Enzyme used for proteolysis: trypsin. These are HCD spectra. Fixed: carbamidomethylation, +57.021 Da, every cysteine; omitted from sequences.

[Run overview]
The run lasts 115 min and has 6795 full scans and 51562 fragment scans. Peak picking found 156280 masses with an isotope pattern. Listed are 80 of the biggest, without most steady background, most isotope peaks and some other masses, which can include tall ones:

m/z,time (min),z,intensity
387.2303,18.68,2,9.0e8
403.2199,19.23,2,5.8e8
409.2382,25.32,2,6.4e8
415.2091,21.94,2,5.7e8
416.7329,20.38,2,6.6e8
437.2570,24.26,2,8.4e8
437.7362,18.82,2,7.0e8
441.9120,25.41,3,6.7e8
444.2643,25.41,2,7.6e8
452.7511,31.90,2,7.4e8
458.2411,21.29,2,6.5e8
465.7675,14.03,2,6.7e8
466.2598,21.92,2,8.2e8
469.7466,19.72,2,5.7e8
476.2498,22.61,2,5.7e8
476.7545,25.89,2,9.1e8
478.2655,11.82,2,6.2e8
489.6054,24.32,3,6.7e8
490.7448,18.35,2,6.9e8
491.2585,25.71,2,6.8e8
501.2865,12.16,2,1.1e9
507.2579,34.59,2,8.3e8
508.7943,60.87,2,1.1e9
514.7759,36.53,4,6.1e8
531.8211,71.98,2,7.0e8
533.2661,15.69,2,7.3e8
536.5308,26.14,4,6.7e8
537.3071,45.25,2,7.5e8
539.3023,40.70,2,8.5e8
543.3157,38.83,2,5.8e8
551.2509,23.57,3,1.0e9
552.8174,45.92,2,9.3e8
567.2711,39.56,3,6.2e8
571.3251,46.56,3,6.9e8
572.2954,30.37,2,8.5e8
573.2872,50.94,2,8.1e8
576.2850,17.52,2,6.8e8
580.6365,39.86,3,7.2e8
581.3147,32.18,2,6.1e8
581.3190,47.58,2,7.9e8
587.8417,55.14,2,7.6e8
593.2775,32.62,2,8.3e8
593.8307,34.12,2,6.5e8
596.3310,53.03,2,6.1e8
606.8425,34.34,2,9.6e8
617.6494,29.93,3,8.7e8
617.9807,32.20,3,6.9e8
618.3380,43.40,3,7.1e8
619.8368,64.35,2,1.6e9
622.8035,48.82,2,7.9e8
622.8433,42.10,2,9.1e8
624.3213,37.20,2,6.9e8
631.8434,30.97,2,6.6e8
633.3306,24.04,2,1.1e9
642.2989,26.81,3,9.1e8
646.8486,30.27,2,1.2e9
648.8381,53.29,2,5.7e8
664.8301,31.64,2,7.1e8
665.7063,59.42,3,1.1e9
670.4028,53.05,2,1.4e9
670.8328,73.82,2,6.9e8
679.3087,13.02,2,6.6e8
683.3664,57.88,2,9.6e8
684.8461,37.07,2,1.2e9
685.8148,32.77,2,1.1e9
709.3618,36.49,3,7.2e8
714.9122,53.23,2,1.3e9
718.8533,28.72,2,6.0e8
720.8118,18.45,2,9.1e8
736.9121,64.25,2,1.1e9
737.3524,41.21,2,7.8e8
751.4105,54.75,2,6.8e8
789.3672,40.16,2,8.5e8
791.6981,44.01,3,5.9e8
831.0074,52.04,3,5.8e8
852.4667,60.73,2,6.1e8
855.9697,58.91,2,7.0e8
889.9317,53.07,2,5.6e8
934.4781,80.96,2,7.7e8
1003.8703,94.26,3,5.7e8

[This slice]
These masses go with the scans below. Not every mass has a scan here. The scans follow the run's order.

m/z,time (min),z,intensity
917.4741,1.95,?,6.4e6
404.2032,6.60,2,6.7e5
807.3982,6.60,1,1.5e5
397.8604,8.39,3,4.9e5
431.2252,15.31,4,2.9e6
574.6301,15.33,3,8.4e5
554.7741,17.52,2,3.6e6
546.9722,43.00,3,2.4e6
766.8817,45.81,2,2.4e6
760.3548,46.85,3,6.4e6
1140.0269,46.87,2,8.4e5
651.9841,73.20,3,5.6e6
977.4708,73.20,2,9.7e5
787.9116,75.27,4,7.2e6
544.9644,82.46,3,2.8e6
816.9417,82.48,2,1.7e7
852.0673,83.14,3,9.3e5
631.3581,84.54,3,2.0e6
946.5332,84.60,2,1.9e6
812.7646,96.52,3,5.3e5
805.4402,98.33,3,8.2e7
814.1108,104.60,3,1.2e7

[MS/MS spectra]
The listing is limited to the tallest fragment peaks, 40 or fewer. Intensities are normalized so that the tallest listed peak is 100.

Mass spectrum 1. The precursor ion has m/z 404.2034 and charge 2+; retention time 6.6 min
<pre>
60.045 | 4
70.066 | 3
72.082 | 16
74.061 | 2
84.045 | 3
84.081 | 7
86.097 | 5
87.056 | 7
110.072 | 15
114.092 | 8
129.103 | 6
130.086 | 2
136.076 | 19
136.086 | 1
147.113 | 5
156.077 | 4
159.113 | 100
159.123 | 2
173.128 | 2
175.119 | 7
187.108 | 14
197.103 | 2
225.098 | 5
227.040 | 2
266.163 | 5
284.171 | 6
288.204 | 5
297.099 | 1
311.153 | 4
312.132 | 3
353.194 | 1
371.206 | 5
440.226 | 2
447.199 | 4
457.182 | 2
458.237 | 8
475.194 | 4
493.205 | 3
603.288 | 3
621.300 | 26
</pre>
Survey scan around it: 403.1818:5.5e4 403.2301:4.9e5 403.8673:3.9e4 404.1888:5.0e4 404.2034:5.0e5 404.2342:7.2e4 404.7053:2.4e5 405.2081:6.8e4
Best hit: SVYSSHK, 99%
Assignments: 159.11 (a2); 621.30 (y5); 136.08 (imm. Y); 72.08 (imm. V); 110.07 (imm. H); 187.11 (b2); 458.24 (y4); 84.08 (imm. K-NH3); 284.17 (y2); 129.10 (y1-H2O); 147.11 (y1); 371.21 (y3); 225.10 (SH internal); 266.16 (y2-H2O); 60.05 (a1); 475.19 (YSSH internal); 311.15 (y5++); 312.13 (SSH internal); 603.29 (y5-H2O); 130.09 (y1-NH3); 440.23 (y4-H2O); 197.10 (SH-CO internal); 353.19 (y3-H2O)

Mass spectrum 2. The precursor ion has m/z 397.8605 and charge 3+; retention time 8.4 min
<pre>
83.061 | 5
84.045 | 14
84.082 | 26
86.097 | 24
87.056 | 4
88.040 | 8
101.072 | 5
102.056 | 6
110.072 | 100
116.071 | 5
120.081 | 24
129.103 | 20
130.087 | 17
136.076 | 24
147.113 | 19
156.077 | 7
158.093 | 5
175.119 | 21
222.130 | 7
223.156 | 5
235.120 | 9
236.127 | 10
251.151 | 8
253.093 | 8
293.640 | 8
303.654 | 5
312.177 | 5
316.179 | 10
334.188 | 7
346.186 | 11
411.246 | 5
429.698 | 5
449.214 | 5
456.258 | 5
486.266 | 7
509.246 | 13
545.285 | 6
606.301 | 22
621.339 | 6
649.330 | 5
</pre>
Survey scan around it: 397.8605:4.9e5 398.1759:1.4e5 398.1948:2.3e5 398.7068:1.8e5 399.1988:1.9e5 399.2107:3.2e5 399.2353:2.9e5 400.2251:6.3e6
Best hit: HPVHDPYGNR, 99%
Assignments: 110.07 (imm. H); 136.08 (imm. Y); 606.30 (y5); 175.12 (y1); 509.25 (y4); 346.19 (y3); 236.13 (b4++); 316.18 (b3-H2O); 235.12 (b2); 293.64 (b5++); 88.04 (imm. D); 253.09 (HD internal); 334.19 (b3); 429.70 (y7++); 158.09 (y1-NH3); 303.65 (y5++); 449.21 (PVHD internal); 87.06 (imm. N)

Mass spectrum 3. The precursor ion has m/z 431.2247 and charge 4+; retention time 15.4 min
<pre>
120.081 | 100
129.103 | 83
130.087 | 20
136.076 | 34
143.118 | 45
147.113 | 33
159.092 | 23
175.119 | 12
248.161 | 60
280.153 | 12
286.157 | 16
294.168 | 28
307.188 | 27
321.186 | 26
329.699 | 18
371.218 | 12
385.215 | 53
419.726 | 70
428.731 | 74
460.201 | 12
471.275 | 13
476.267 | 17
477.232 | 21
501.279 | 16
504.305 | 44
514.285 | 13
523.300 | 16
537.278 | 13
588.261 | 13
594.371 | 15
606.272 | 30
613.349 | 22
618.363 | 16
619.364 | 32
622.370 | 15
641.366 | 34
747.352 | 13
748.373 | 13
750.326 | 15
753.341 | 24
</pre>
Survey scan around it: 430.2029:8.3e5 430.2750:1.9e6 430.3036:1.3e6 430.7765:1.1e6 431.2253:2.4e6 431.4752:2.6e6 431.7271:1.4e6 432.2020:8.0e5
Best hit: RHPLHQSLFENDTK, 99%
Assignments: 120.08 (imm. F); 129.10 (y1-H2O); 428.73 (b7++); 419.73 (b7-H2O++); 248.16 (y2); 385.22 (b6++); 504.31 (b4); 641.37 (b5); 147.11 (y1); 606.27 (y5); 294.17 (b2); 321.19 (b5++); 753.34 (y6); 477.23 (y4); 130.09 (y1-NH3); 476.27 (b8-H2O++); 286.16 (b7+++); 588.26 (y5-H2O); 460.20 (y4-NH3)

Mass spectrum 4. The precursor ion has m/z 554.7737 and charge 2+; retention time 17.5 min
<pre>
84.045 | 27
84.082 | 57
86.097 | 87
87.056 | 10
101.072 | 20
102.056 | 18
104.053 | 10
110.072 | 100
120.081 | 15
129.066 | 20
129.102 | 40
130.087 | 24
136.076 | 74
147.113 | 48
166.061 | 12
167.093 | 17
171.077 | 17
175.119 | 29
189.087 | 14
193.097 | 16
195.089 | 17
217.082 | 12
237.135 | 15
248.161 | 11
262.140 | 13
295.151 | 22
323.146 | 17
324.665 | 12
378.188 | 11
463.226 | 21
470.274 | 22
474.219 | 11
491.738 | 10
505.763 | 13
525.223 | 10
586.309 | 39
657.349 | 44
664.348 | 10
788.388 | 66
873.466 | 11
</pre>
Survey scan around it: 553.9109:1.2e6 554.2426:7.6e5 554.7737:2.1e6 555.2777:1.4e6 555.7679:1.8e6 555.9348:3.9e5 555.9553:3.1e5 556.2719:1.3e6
Best hit: SDIEGHPTPR, 30%; alternatively something else, 70%
Assignments: 110.07 (imm. H); 86.10 (imm. L/I); 175.12 (y1); 84.05 (imm. E-H2O); 470.27 (y4); 102.06 (imm. E); 664.35 (y6)

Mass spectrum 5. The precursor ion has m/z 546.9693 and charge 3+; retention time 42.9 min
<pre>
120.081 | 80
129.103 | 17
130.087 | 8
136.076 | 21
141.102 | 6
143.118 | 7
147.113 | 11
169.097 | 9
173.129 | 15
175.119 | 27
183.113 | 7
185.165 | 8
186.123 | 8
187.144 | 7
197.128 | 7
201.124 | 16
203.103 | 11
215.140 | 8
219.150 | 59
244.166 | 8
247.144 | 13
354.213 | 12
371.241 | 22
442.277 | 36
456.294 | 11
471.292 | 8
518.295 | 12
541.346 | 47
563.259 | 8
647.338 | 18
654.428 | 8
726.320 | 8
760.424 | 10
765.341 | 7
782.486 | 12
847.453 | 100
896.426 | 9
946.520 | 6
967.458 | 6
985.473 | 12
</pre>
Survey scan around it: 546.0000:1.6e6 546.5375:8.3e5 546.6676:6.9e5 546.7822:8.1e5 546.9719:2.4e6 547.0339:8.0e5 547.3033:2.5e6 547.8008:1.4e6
Best hit: EVTNHYLGAIVAPVR, 90%
Assignments: 541.35 (y5); 442.28 (y4); 175.12 (y1); 371.24 (y3); 136.08 (imm. Y); 201.12 (a2); 354.21 (y3-NH3); 985.47 (b9); 782.49 (y8); 896.43 (b8-H2O); 654.43 (y6); 726.32 (b6-H2O); 186.12 (y3++); 563.26 (b5-H2O); 967.46 (b9-H2O)

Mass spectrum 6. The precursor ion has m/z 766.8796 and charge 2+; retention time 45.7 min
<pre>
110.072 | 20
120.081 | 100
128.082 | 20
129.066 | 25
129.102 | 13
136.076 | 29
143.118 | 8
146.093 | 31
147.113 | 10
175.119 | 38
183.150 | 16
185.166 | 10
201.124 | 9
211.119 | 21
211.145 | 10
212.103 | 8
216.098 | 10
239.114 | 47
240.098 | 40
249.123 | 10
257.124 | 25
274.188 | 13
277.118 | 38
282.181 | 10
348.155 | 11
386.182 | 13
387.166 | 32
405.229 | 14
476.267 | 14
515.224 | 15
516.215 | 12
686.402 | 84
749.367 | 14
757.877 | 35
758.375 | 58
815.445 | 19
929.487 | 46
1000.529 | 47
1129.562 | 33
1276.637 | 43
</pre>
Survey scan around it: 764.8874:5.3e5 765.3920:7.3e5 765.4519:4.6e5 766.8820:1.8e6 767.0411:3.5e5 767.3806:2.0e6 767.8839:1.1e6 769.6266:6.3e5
Best hit: QQFEANEPLAMVR, 99%
Assignments: 120.08 (imm. F); 686.40 (y6); 758.38 (parent-H2O++ isotope); 1000.53 (y9); 239.11 (b2-H2O); 929.49 (y8); 1276.64 (y11); 240.10 (b2-NH3); 175.12 (y1); 277.12 (FE internal); 757.88 (parent-H2O++); 1129.56 (y10); 387.17 (b3-NH3); 257.12 (b2); 815.45 (y7); 183.15 (PL-CO internal); 515.22 (b4-H2O); 476.27 (y4); 405.23 (y3); 386.18 (b3-H2O); 274.19 (y2); 348.16 (FEA internal); 249.12 (FE-CO internal); 211.15 (PL internal); 282.18 (PLA internal)

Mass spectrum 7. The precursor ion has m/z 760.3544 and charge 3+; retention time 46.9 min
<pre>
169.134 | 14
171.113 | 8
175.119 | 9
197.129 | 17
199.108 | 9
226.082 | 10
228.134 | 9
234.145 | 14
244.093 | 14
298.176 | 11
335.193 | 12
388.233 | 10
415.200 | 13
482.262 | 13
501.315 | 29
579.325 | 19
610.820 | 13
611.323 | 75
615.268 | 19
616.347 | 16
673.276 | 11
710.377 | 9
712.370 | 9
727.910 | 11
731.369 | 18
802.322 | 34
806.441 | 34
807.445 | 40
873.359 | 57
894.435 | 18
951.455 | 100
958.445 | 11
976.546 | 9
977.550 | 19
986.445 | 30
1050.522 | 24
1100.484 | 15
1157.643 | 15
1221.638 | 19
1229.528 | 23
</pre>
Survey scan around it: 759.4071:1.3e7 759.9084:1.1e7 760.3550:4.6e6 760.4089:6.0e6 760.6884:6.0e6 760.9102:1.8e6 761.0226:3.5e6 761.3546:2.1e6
Best hit: REEEEEALNEVGYDDLGGVR, 99%
Assignments: 951.46 (y9); 873.36 (b7); 802.32 (b6); 986.45 (b8); 501.32 (y5); 1050.52 (y10); 1229.53 (b10); 615.27 (b10++); 731.37 (y7); 894.44 (y8); 616.35 (y6); 1100.48 (b9); 244.09 (NE internal); 673.28 (b5); 958.45 (a8); 388.23 (y4); 226.08 (NE-H2O internal); 175.12 (y1); 228.13 (LN internal); 171.11 (LG internal)
Likely co-fragmented peptide: VPTPM(+15.99)GLPVQFTSK, 2+, precursor 759.41. Ions: 197.13 (b2); 234.15 (y2); 298.18 (b3); 335.19 (y3); 482.26 (y4); 712.37 (b7); 806.44 (y7); 976.55 (y9)

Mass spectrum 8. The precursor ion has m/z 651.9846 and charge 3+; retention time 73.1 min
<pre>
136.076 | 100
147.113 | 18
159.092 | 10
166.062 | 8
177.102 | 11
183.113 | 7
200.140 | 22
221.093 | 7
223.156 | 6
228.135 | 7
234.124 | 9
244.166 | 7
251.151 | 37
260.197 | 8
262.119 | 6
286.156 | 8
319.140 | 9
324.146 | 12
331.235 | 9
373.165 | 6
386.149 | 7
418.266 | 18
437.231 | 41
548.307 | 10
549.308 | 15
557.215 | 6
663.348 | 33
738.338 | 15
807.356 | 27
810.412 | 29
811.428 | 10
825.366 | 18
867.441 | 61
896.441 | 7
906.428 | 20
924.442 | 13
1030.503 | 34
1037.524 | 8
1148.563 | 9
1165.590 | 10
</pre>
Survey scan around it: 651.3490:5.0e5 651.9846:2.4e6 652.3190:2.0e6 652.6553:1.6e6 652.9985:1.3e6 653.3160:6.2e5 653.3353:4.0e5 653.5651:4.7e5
Best hit: IHWWDSVYGFNMSAIK, 99%
Assignments: 136.08 (imm. Y); 867.44 (y8); 437.23 (b3); 251.15 (b2); 1030.50 (y9); 663.35 (y6); 810.41 (y7); 807.36 (b6-H2O); 906.43 (b7-H2O); 418.27 (y4); 825.37 (b6); 147.11 (y1); 738.34 (b5); 549.31 (y5); 924.44 (b7); 324.15 (HW internal); 159.09 (imm. W); 234.12 (FN-CO internal); 319.14 (GFN internal); 331.24 (y3); 260.20 (y2); 221.09 (YG internal); 896.44 (a7); 373.17 (WW internal); 262.12 (FN internal); 223.16 (a2)

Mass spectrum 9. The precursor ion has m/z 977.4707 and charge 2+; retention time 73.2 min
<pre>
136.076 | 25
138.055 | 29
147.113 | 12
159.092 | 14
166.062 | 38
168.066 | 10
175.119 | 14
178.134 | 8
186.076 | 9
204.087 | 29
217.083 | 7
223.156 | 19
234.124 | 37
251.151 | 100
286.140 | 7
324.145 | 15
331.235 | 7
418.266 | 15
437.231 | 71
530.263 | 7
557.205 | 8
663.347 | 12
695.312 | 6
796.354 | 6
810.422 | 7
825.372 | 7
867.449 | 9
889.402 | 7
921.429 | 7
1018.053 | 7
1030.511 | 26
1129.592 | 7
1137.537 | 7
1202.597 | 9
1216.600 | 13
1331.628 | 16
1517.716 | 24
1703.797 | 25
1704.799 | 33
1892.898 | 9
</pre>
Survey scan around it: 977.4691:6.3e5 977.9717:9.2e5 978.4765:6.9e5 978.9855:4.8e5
Same neutral mass as scan 8, in a different charge state and at about the same time. Shared peaks include that scan's b6, y1, y3, y4, y6, y7, y8 and y9.
Best hit: IHWWDSVYGFNMSAIK, 99%
Assignments: 251.15 (b2); 437.23 (b3); 1704.80 (y14 isotope); 1030.51 (y9); 1703.80 (y14); 136.08 (imm. Y); 1517.72 (y13); 223.16 (a2); 1331.63 (y12); 418.27 (y4); 324.15 (HW internal); 159.09 (imm. W); 1216.60 (y11); 147.11 (y1); 663.35 (y6); 867.45 (y8); 825.37 (b6); 1129.59 (y10); 331.24 (y3); 810.42 (y7)

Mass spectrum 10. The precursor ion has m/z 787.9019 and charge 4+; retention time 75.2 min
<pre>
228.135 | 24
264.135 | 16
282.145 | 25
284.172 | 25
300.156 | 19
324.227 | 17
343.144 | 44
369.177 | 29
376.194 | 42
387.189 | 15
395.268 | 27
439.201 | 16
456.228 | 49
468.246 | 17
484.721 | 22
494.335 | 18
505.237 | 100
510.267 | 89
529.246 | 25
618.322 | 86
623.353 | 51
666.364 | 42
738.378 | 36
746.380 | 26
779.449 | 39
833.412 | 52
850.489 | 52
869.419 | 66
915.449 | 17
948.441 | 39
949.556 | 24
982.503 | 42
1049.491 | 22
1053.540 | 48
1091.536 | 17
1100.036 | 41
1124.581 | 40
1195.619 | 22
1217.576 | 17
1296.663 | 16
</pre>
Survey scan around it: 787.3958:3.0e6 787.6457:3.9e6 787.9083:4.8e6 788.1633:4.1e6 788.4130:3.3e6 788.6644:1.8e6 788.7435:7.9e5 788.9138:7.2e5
Best hit: NPMLPLIAVPTTAGTGSETTAAAIMDLPEHK isolated at M+1, 90%
Assignments: 510.27 (y4); 869.42 (y7); 850.49 (b8); 623.35 (y5); 456.23 (b4); 1053.54 (y9); 343.14 (b3); 666.36 (b6); 982.50 (y8); 1100.04 (y22++); 1124.58 (y10); 779.45 (b7); 738.38 (y6); 395.27 (PLIA internal); 282.15 (PTT-H2O internal); 284.17 (y2); 949.56 (b9); 1195.62 (y11); 300.16 (PTT internal); 494.34 (PLIAV internal); 324.23 (LPL internal); 1296.66 (y12); 439.20 (b4-NH3)

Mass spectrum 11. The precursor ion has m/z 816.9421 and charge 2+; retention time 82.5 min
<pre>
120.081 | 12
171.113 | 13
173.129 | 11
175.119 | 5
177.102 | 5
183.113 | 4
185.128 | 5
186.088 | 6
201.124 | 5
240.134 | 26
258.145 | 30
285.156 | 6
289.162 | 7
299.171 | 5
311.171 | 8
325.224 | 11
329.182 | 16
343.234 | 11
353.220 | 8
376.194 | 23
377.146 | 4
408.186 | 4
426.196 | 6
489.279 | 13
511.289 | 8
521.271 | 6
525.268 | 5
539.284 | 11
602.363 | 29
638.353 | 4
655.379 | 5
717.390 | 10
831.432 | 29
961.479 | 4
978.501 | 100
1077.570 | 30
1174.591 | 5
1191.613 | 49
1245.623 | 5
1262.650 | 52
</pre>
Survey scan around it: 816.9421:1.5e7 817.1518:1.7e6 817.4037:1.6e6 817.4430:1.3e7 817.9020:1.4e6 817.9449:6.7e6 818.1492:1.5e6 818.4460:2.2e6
Best hit: IGSIANVFNDLLSGGR, 99%
Assignments: 978.50 (y9); 1262.65 (y12); 1191.61 (y11); 258.15 (b3); 1077.57 (y10); 831.43 (y8); 602.36 (y6); 240.13 (b3-H2O); 376.19 (y4); 329.18 (GSIA internal); 171.11 (b2); 489.28 (y5); 120.08 (imm. F); 539.28 (y10++); 173.13 (SI-CO internal); 717.39 (y7); 353.22 (b4-H2O); 289.16 (y3); 186.09 (AN internal); 285.16 (ANV internal); 1174.59 (y11-NH3); 175.12 (y1); 201.12 (SI internal); 185.13 (IA internal); 299.17 (IAN internal); 1245.62 (y12-NH3); 655.38 (b7); 183.11 (SI-H2O internal); 961.48 (y9-NH3); 377.15 (FND internal); 638.35 (b7-NH3)

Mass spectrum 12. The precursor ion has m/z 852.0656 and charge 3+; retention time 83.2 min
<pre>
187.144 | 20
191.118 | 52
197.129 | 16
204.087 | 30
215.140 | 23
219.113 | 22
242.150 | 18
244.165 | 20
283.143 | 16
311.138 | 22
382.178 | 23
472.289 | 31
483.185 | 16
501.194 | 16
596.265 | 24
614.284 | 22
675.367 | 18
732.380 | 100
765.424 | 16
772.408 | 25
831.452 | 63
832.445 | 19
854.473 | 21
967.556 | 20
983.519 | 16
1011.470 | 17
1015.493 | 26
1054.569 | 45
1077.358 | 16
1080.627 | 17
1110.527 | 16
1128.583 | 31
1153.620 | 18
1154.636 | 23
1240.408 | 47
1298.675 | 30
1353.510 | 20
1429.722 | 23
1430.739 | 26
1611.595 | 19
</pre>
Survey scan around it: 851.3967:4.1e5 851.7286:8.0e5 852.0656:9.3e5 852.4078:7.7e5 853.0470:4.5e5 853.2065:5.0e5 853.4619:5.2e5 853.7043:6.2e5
Best hit: AFDSGDSMEALMAVLNEHYPSIR isolated at M+1, 90%
Assignments: 191.12 (a2); 1128.58 (y9); 472.29 (y4); 1298.68 (y11); 1015.49 (y8); 772.41 (y6); 1429.72 (y12); 219.11 (b2); 1110.53 (y20++)

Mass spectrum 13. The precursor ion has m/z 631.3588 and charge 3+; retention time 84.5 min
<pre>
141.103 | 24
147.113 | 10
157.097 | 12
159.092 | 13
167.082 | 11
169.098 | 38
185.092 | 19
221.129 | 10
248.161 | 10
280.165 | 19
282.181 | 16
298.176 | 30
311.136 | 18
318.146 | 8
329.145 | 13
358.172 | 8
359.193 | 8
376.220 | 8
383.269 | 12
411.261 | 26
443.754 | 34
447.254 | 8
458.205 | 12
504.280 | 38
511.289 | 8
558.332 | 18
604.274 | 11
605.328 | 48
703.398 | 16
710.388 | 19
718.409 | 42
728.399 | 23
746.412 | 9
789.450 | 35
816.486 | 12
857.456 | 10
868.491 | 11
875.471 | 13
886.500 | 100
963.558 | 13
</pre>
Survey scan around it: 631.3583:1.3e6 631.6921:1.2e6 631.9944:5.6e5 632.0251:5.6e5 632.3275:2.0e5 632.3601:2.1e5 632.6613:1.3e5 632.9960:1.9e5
Best hit: PSLIFSTFLPALTGAQTK, 99%
Assignments: 886.50 (y9); 605.33 (y6); 718.41 (y7); 504.28 (y5); 169.10 (PA internal); 789.45 (y8); 443.75 (y9++); 298.18 (b3); 411.26 (b4); 141.10 (PA-CO internal); 728.40 (b7-H2O); 280.17 (b3-H2O); 185.09 (b2); 558.33 (b5); 282.18 (LPA internal); 875.47 (b8-H2O); 383.27 (a4); 157.10 (a2); 868.49 (y9-H2O); 167.08 (b2-H2O); 147.11 (y1); 248.16 (y2); 746.41 (b7); 358.17 (TGAQ internal); 376.22 (y3); 359.19 (y3-NH3); 511.29 (PALTGA internal); 447.25 (y4)

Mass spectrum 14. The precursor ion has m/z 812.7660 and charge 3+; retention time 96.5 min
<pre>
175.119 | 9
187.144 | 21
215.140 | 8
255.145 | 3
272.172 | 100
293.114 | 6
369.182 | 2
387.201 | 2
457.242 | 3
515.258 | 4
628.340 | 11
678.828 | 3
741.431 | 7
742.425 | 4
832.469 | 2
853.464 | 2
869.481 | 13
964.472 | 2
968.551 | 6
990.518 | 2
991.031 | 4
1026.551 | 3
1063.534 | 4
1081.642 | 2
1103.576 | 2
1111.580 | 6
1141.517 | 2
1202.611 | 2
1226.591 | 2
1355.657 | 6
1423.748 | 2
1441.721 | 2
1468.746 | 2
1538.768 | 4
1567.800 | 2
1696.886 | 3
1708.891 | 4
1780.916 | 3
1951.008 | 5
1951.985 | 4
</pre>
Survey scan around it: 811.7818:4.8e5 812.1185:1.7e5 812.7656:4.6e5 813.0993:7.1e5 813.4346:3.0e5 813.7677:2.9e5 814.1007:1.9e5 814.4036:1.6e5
Best hit: TLGNAGIDLSVYELVQLIQDPR, carrying a sodium ion in place of a proton (+21.982 Da) at an undetermined site, 45%; alternatively TLGNAGIDLSVYELVQIIQDPR, carrying a sodium ion in place of a proton (+21.982 Da) at an undetermined site, 45%
Mass alone cannot separate the I and L versions.
Assignments for the first candidate: 272.17 (y2); 187.14 (a2); 869.48 (y7); 628.34 (y5); 175.12 (y1); 215.14 (b2); 741.43 (y6); 1355.66 (b13); 968.55 (y8); 1111.58 (y20++); 293.11 (YE internal); 1063.53 (b11); 515.26 (y4); 255.15 (y2-NH3); 457.24 (b5); 990.52 (y17++); 1468.75 (b14); 387.20 (y3); 964.47 (b10); 1567.80 (b15); 1081.64 (y9); 369.18 (b4-NH3); 1226.59 (b12)

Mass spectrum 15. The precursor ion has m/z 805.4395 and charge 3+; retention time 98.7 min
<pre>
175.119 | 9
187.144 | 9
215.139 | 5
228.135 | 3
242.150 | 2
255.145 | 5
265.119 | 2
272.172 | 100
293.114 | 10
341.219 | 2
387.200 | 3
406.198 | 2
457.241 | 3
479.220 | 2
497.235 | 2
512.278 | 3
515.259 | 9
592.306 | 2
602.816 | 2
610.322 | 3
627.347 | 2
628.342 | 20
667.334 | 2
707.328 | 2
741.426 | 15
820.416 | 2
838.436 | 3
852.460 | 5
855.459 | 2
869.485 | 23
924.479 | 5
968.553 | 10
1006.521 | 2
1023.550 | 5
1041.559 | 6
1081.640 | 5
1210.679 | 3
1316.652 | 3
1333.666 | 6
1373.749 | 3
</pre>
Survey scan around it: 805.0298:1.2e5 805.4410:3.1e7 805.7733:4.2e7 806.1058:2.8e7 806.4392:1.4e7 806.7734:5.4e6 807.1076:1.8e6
Best hit: TLGNAGIDLSVYELVQLIQDPR, 50%; alternatively TLGNAGIDLSVYELVQIIQDPR, 50%
Mass alone cannot separate the I and L versions.
Assignments for the first candidate: 272.17 (y2); 869.49 (y7); 628.34 (y5); 741.43 (y6); 968.55 (y8); 293.11 (YE internal); 187.14 (a2); 175.12 (y1); 515.26 (y4); 1333.67 (b13); 1041.56 (b11); 1023.55 (b11-H2O); 924.48 (b10-H2O); 852.46 (y7-NH3); 255.15 (y2-NH3); 1081.64 (y9); 215.14 (b2); 228.14 (VQ internal); 387.20 (y3); 838.44 (b9-NH3); 610.32 (b7-NH3); 457.24 (b5); 1373.75 (y11); 1210.68 (y10); 406.20 (YEL internal); 497.24 (b6-NH3); 627.35 (b7); 341.22 (LVQ internal); 242.15 (QL internal); 265.12 (YE-CO internal); 855.46 (b9)

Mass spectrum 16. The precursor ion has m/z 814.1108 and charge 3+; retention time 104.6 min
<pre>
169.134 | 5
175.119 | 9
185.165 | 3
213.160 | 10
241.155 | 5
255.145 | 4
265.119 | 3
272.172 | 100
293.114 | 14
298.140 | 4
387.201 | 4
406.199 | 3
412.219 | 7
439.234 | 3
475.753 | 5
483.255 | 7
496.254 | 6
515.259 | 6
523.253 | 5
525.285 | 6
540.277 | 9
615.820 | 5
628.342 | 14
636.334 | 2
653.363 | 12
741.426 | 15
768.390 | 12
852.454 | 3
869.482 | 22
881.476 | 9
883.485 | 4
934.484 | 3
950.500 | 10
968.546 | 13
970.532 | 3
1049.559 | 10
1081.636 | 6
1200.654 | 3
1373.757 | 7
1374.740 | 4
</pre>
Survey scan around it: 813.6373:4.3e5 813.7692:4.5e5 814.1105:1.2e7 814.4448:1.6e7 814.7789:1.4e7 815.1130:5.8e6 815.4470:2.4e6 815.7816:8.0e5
Best hit: (+26.02)-TLGNAGIDLSVYELVQLIQDPR, 40%; alternatively (+26.02)-TLGNAGIDLSVYELVQIIQDPR, 40%; alternatively something else, 20%
Mass alone cannot separate the I and L versions.
Assignments for the first candidate: 272.17 (y2); 869.48 (y7); 741.43 (y6); 628.34 (y5); 293.11 (YE internal); 968.55 (y8); 653.36 (b7); 768.39 (b8); 213.16 (a2); 1049.56 (b11-H2O); 950.50 (b10-H2O); 540.28 (b6); 881.48 (b9); 175.12 (y1); 1373.76 (y11); 483.26 (b5); 412.22 (b4); 515.26 (y4); 1081.64 (y9); 523.25 (b6-NH3); 241.16 (b2); 387.20 (y3); 255.15 (y2-NH3); 406.20 (YEL internal); 265.12 (YE-CO internal); 852.45 (y7-NH3); 970.53 (y17-H2O++); 636.33 (b7-NH3)

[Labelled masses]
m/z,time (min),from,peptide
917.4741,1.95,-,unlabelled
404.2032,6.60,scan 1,SVYSSHK
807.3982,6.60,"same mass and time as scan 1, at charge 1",SVYSSHK
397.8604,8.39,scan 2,HPVHDPYGNR
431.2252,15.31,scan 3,RHPLHQSLFENDTK
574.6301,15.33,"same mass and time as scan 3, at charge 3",RHPLHQSLFENDTK
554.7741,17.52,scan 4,SDIEGHPTPR (only a guess)
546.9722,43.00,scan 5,EVTNHYLGAIVAPVR
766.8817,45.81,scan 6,QQFEANEPLAMVR
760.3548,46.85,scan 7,REEEEEALNEVGYDDLGGVR
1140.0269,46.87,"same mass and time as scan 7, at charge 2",REEEEEALNEVGYDDLGGVR
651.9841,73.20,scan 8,IHWWDSVYGFNMSAIK
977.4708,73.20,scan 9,IHWWDSVYGFNMSAIK
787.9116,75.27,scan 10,NPMLPLIAVPTTAGTGSETTAAAIMDLPEHK isolated at M+1
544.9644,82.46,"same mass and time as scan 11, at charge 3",IGSIANVFNDLLSGGR
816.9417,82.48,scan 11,IGSIANVFNDLLSGGR
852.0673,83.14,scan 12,AFDSGDSMEALMAVLNEHYPSIR isolated at M+1
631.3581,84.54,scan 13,PSLIFSTFLPALTGAQTK
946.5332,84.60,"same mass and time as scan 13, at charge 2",PSLIFSTFLPALTGAQTK
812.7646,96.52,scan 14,"TLGNAGIDLSVYELVQLIQDPR, carrying a sodium ion in place of a proton (+21.982 Da) at an undetermined site (I or L uncertain)"
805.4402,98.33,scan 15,TLGNAGIDLSVYELVQLIQDPR (I or L uncertain)
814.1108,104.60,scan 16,(+26.02)-TLGNAGIDLSVYELVQLIQDPR (I or L uncertain)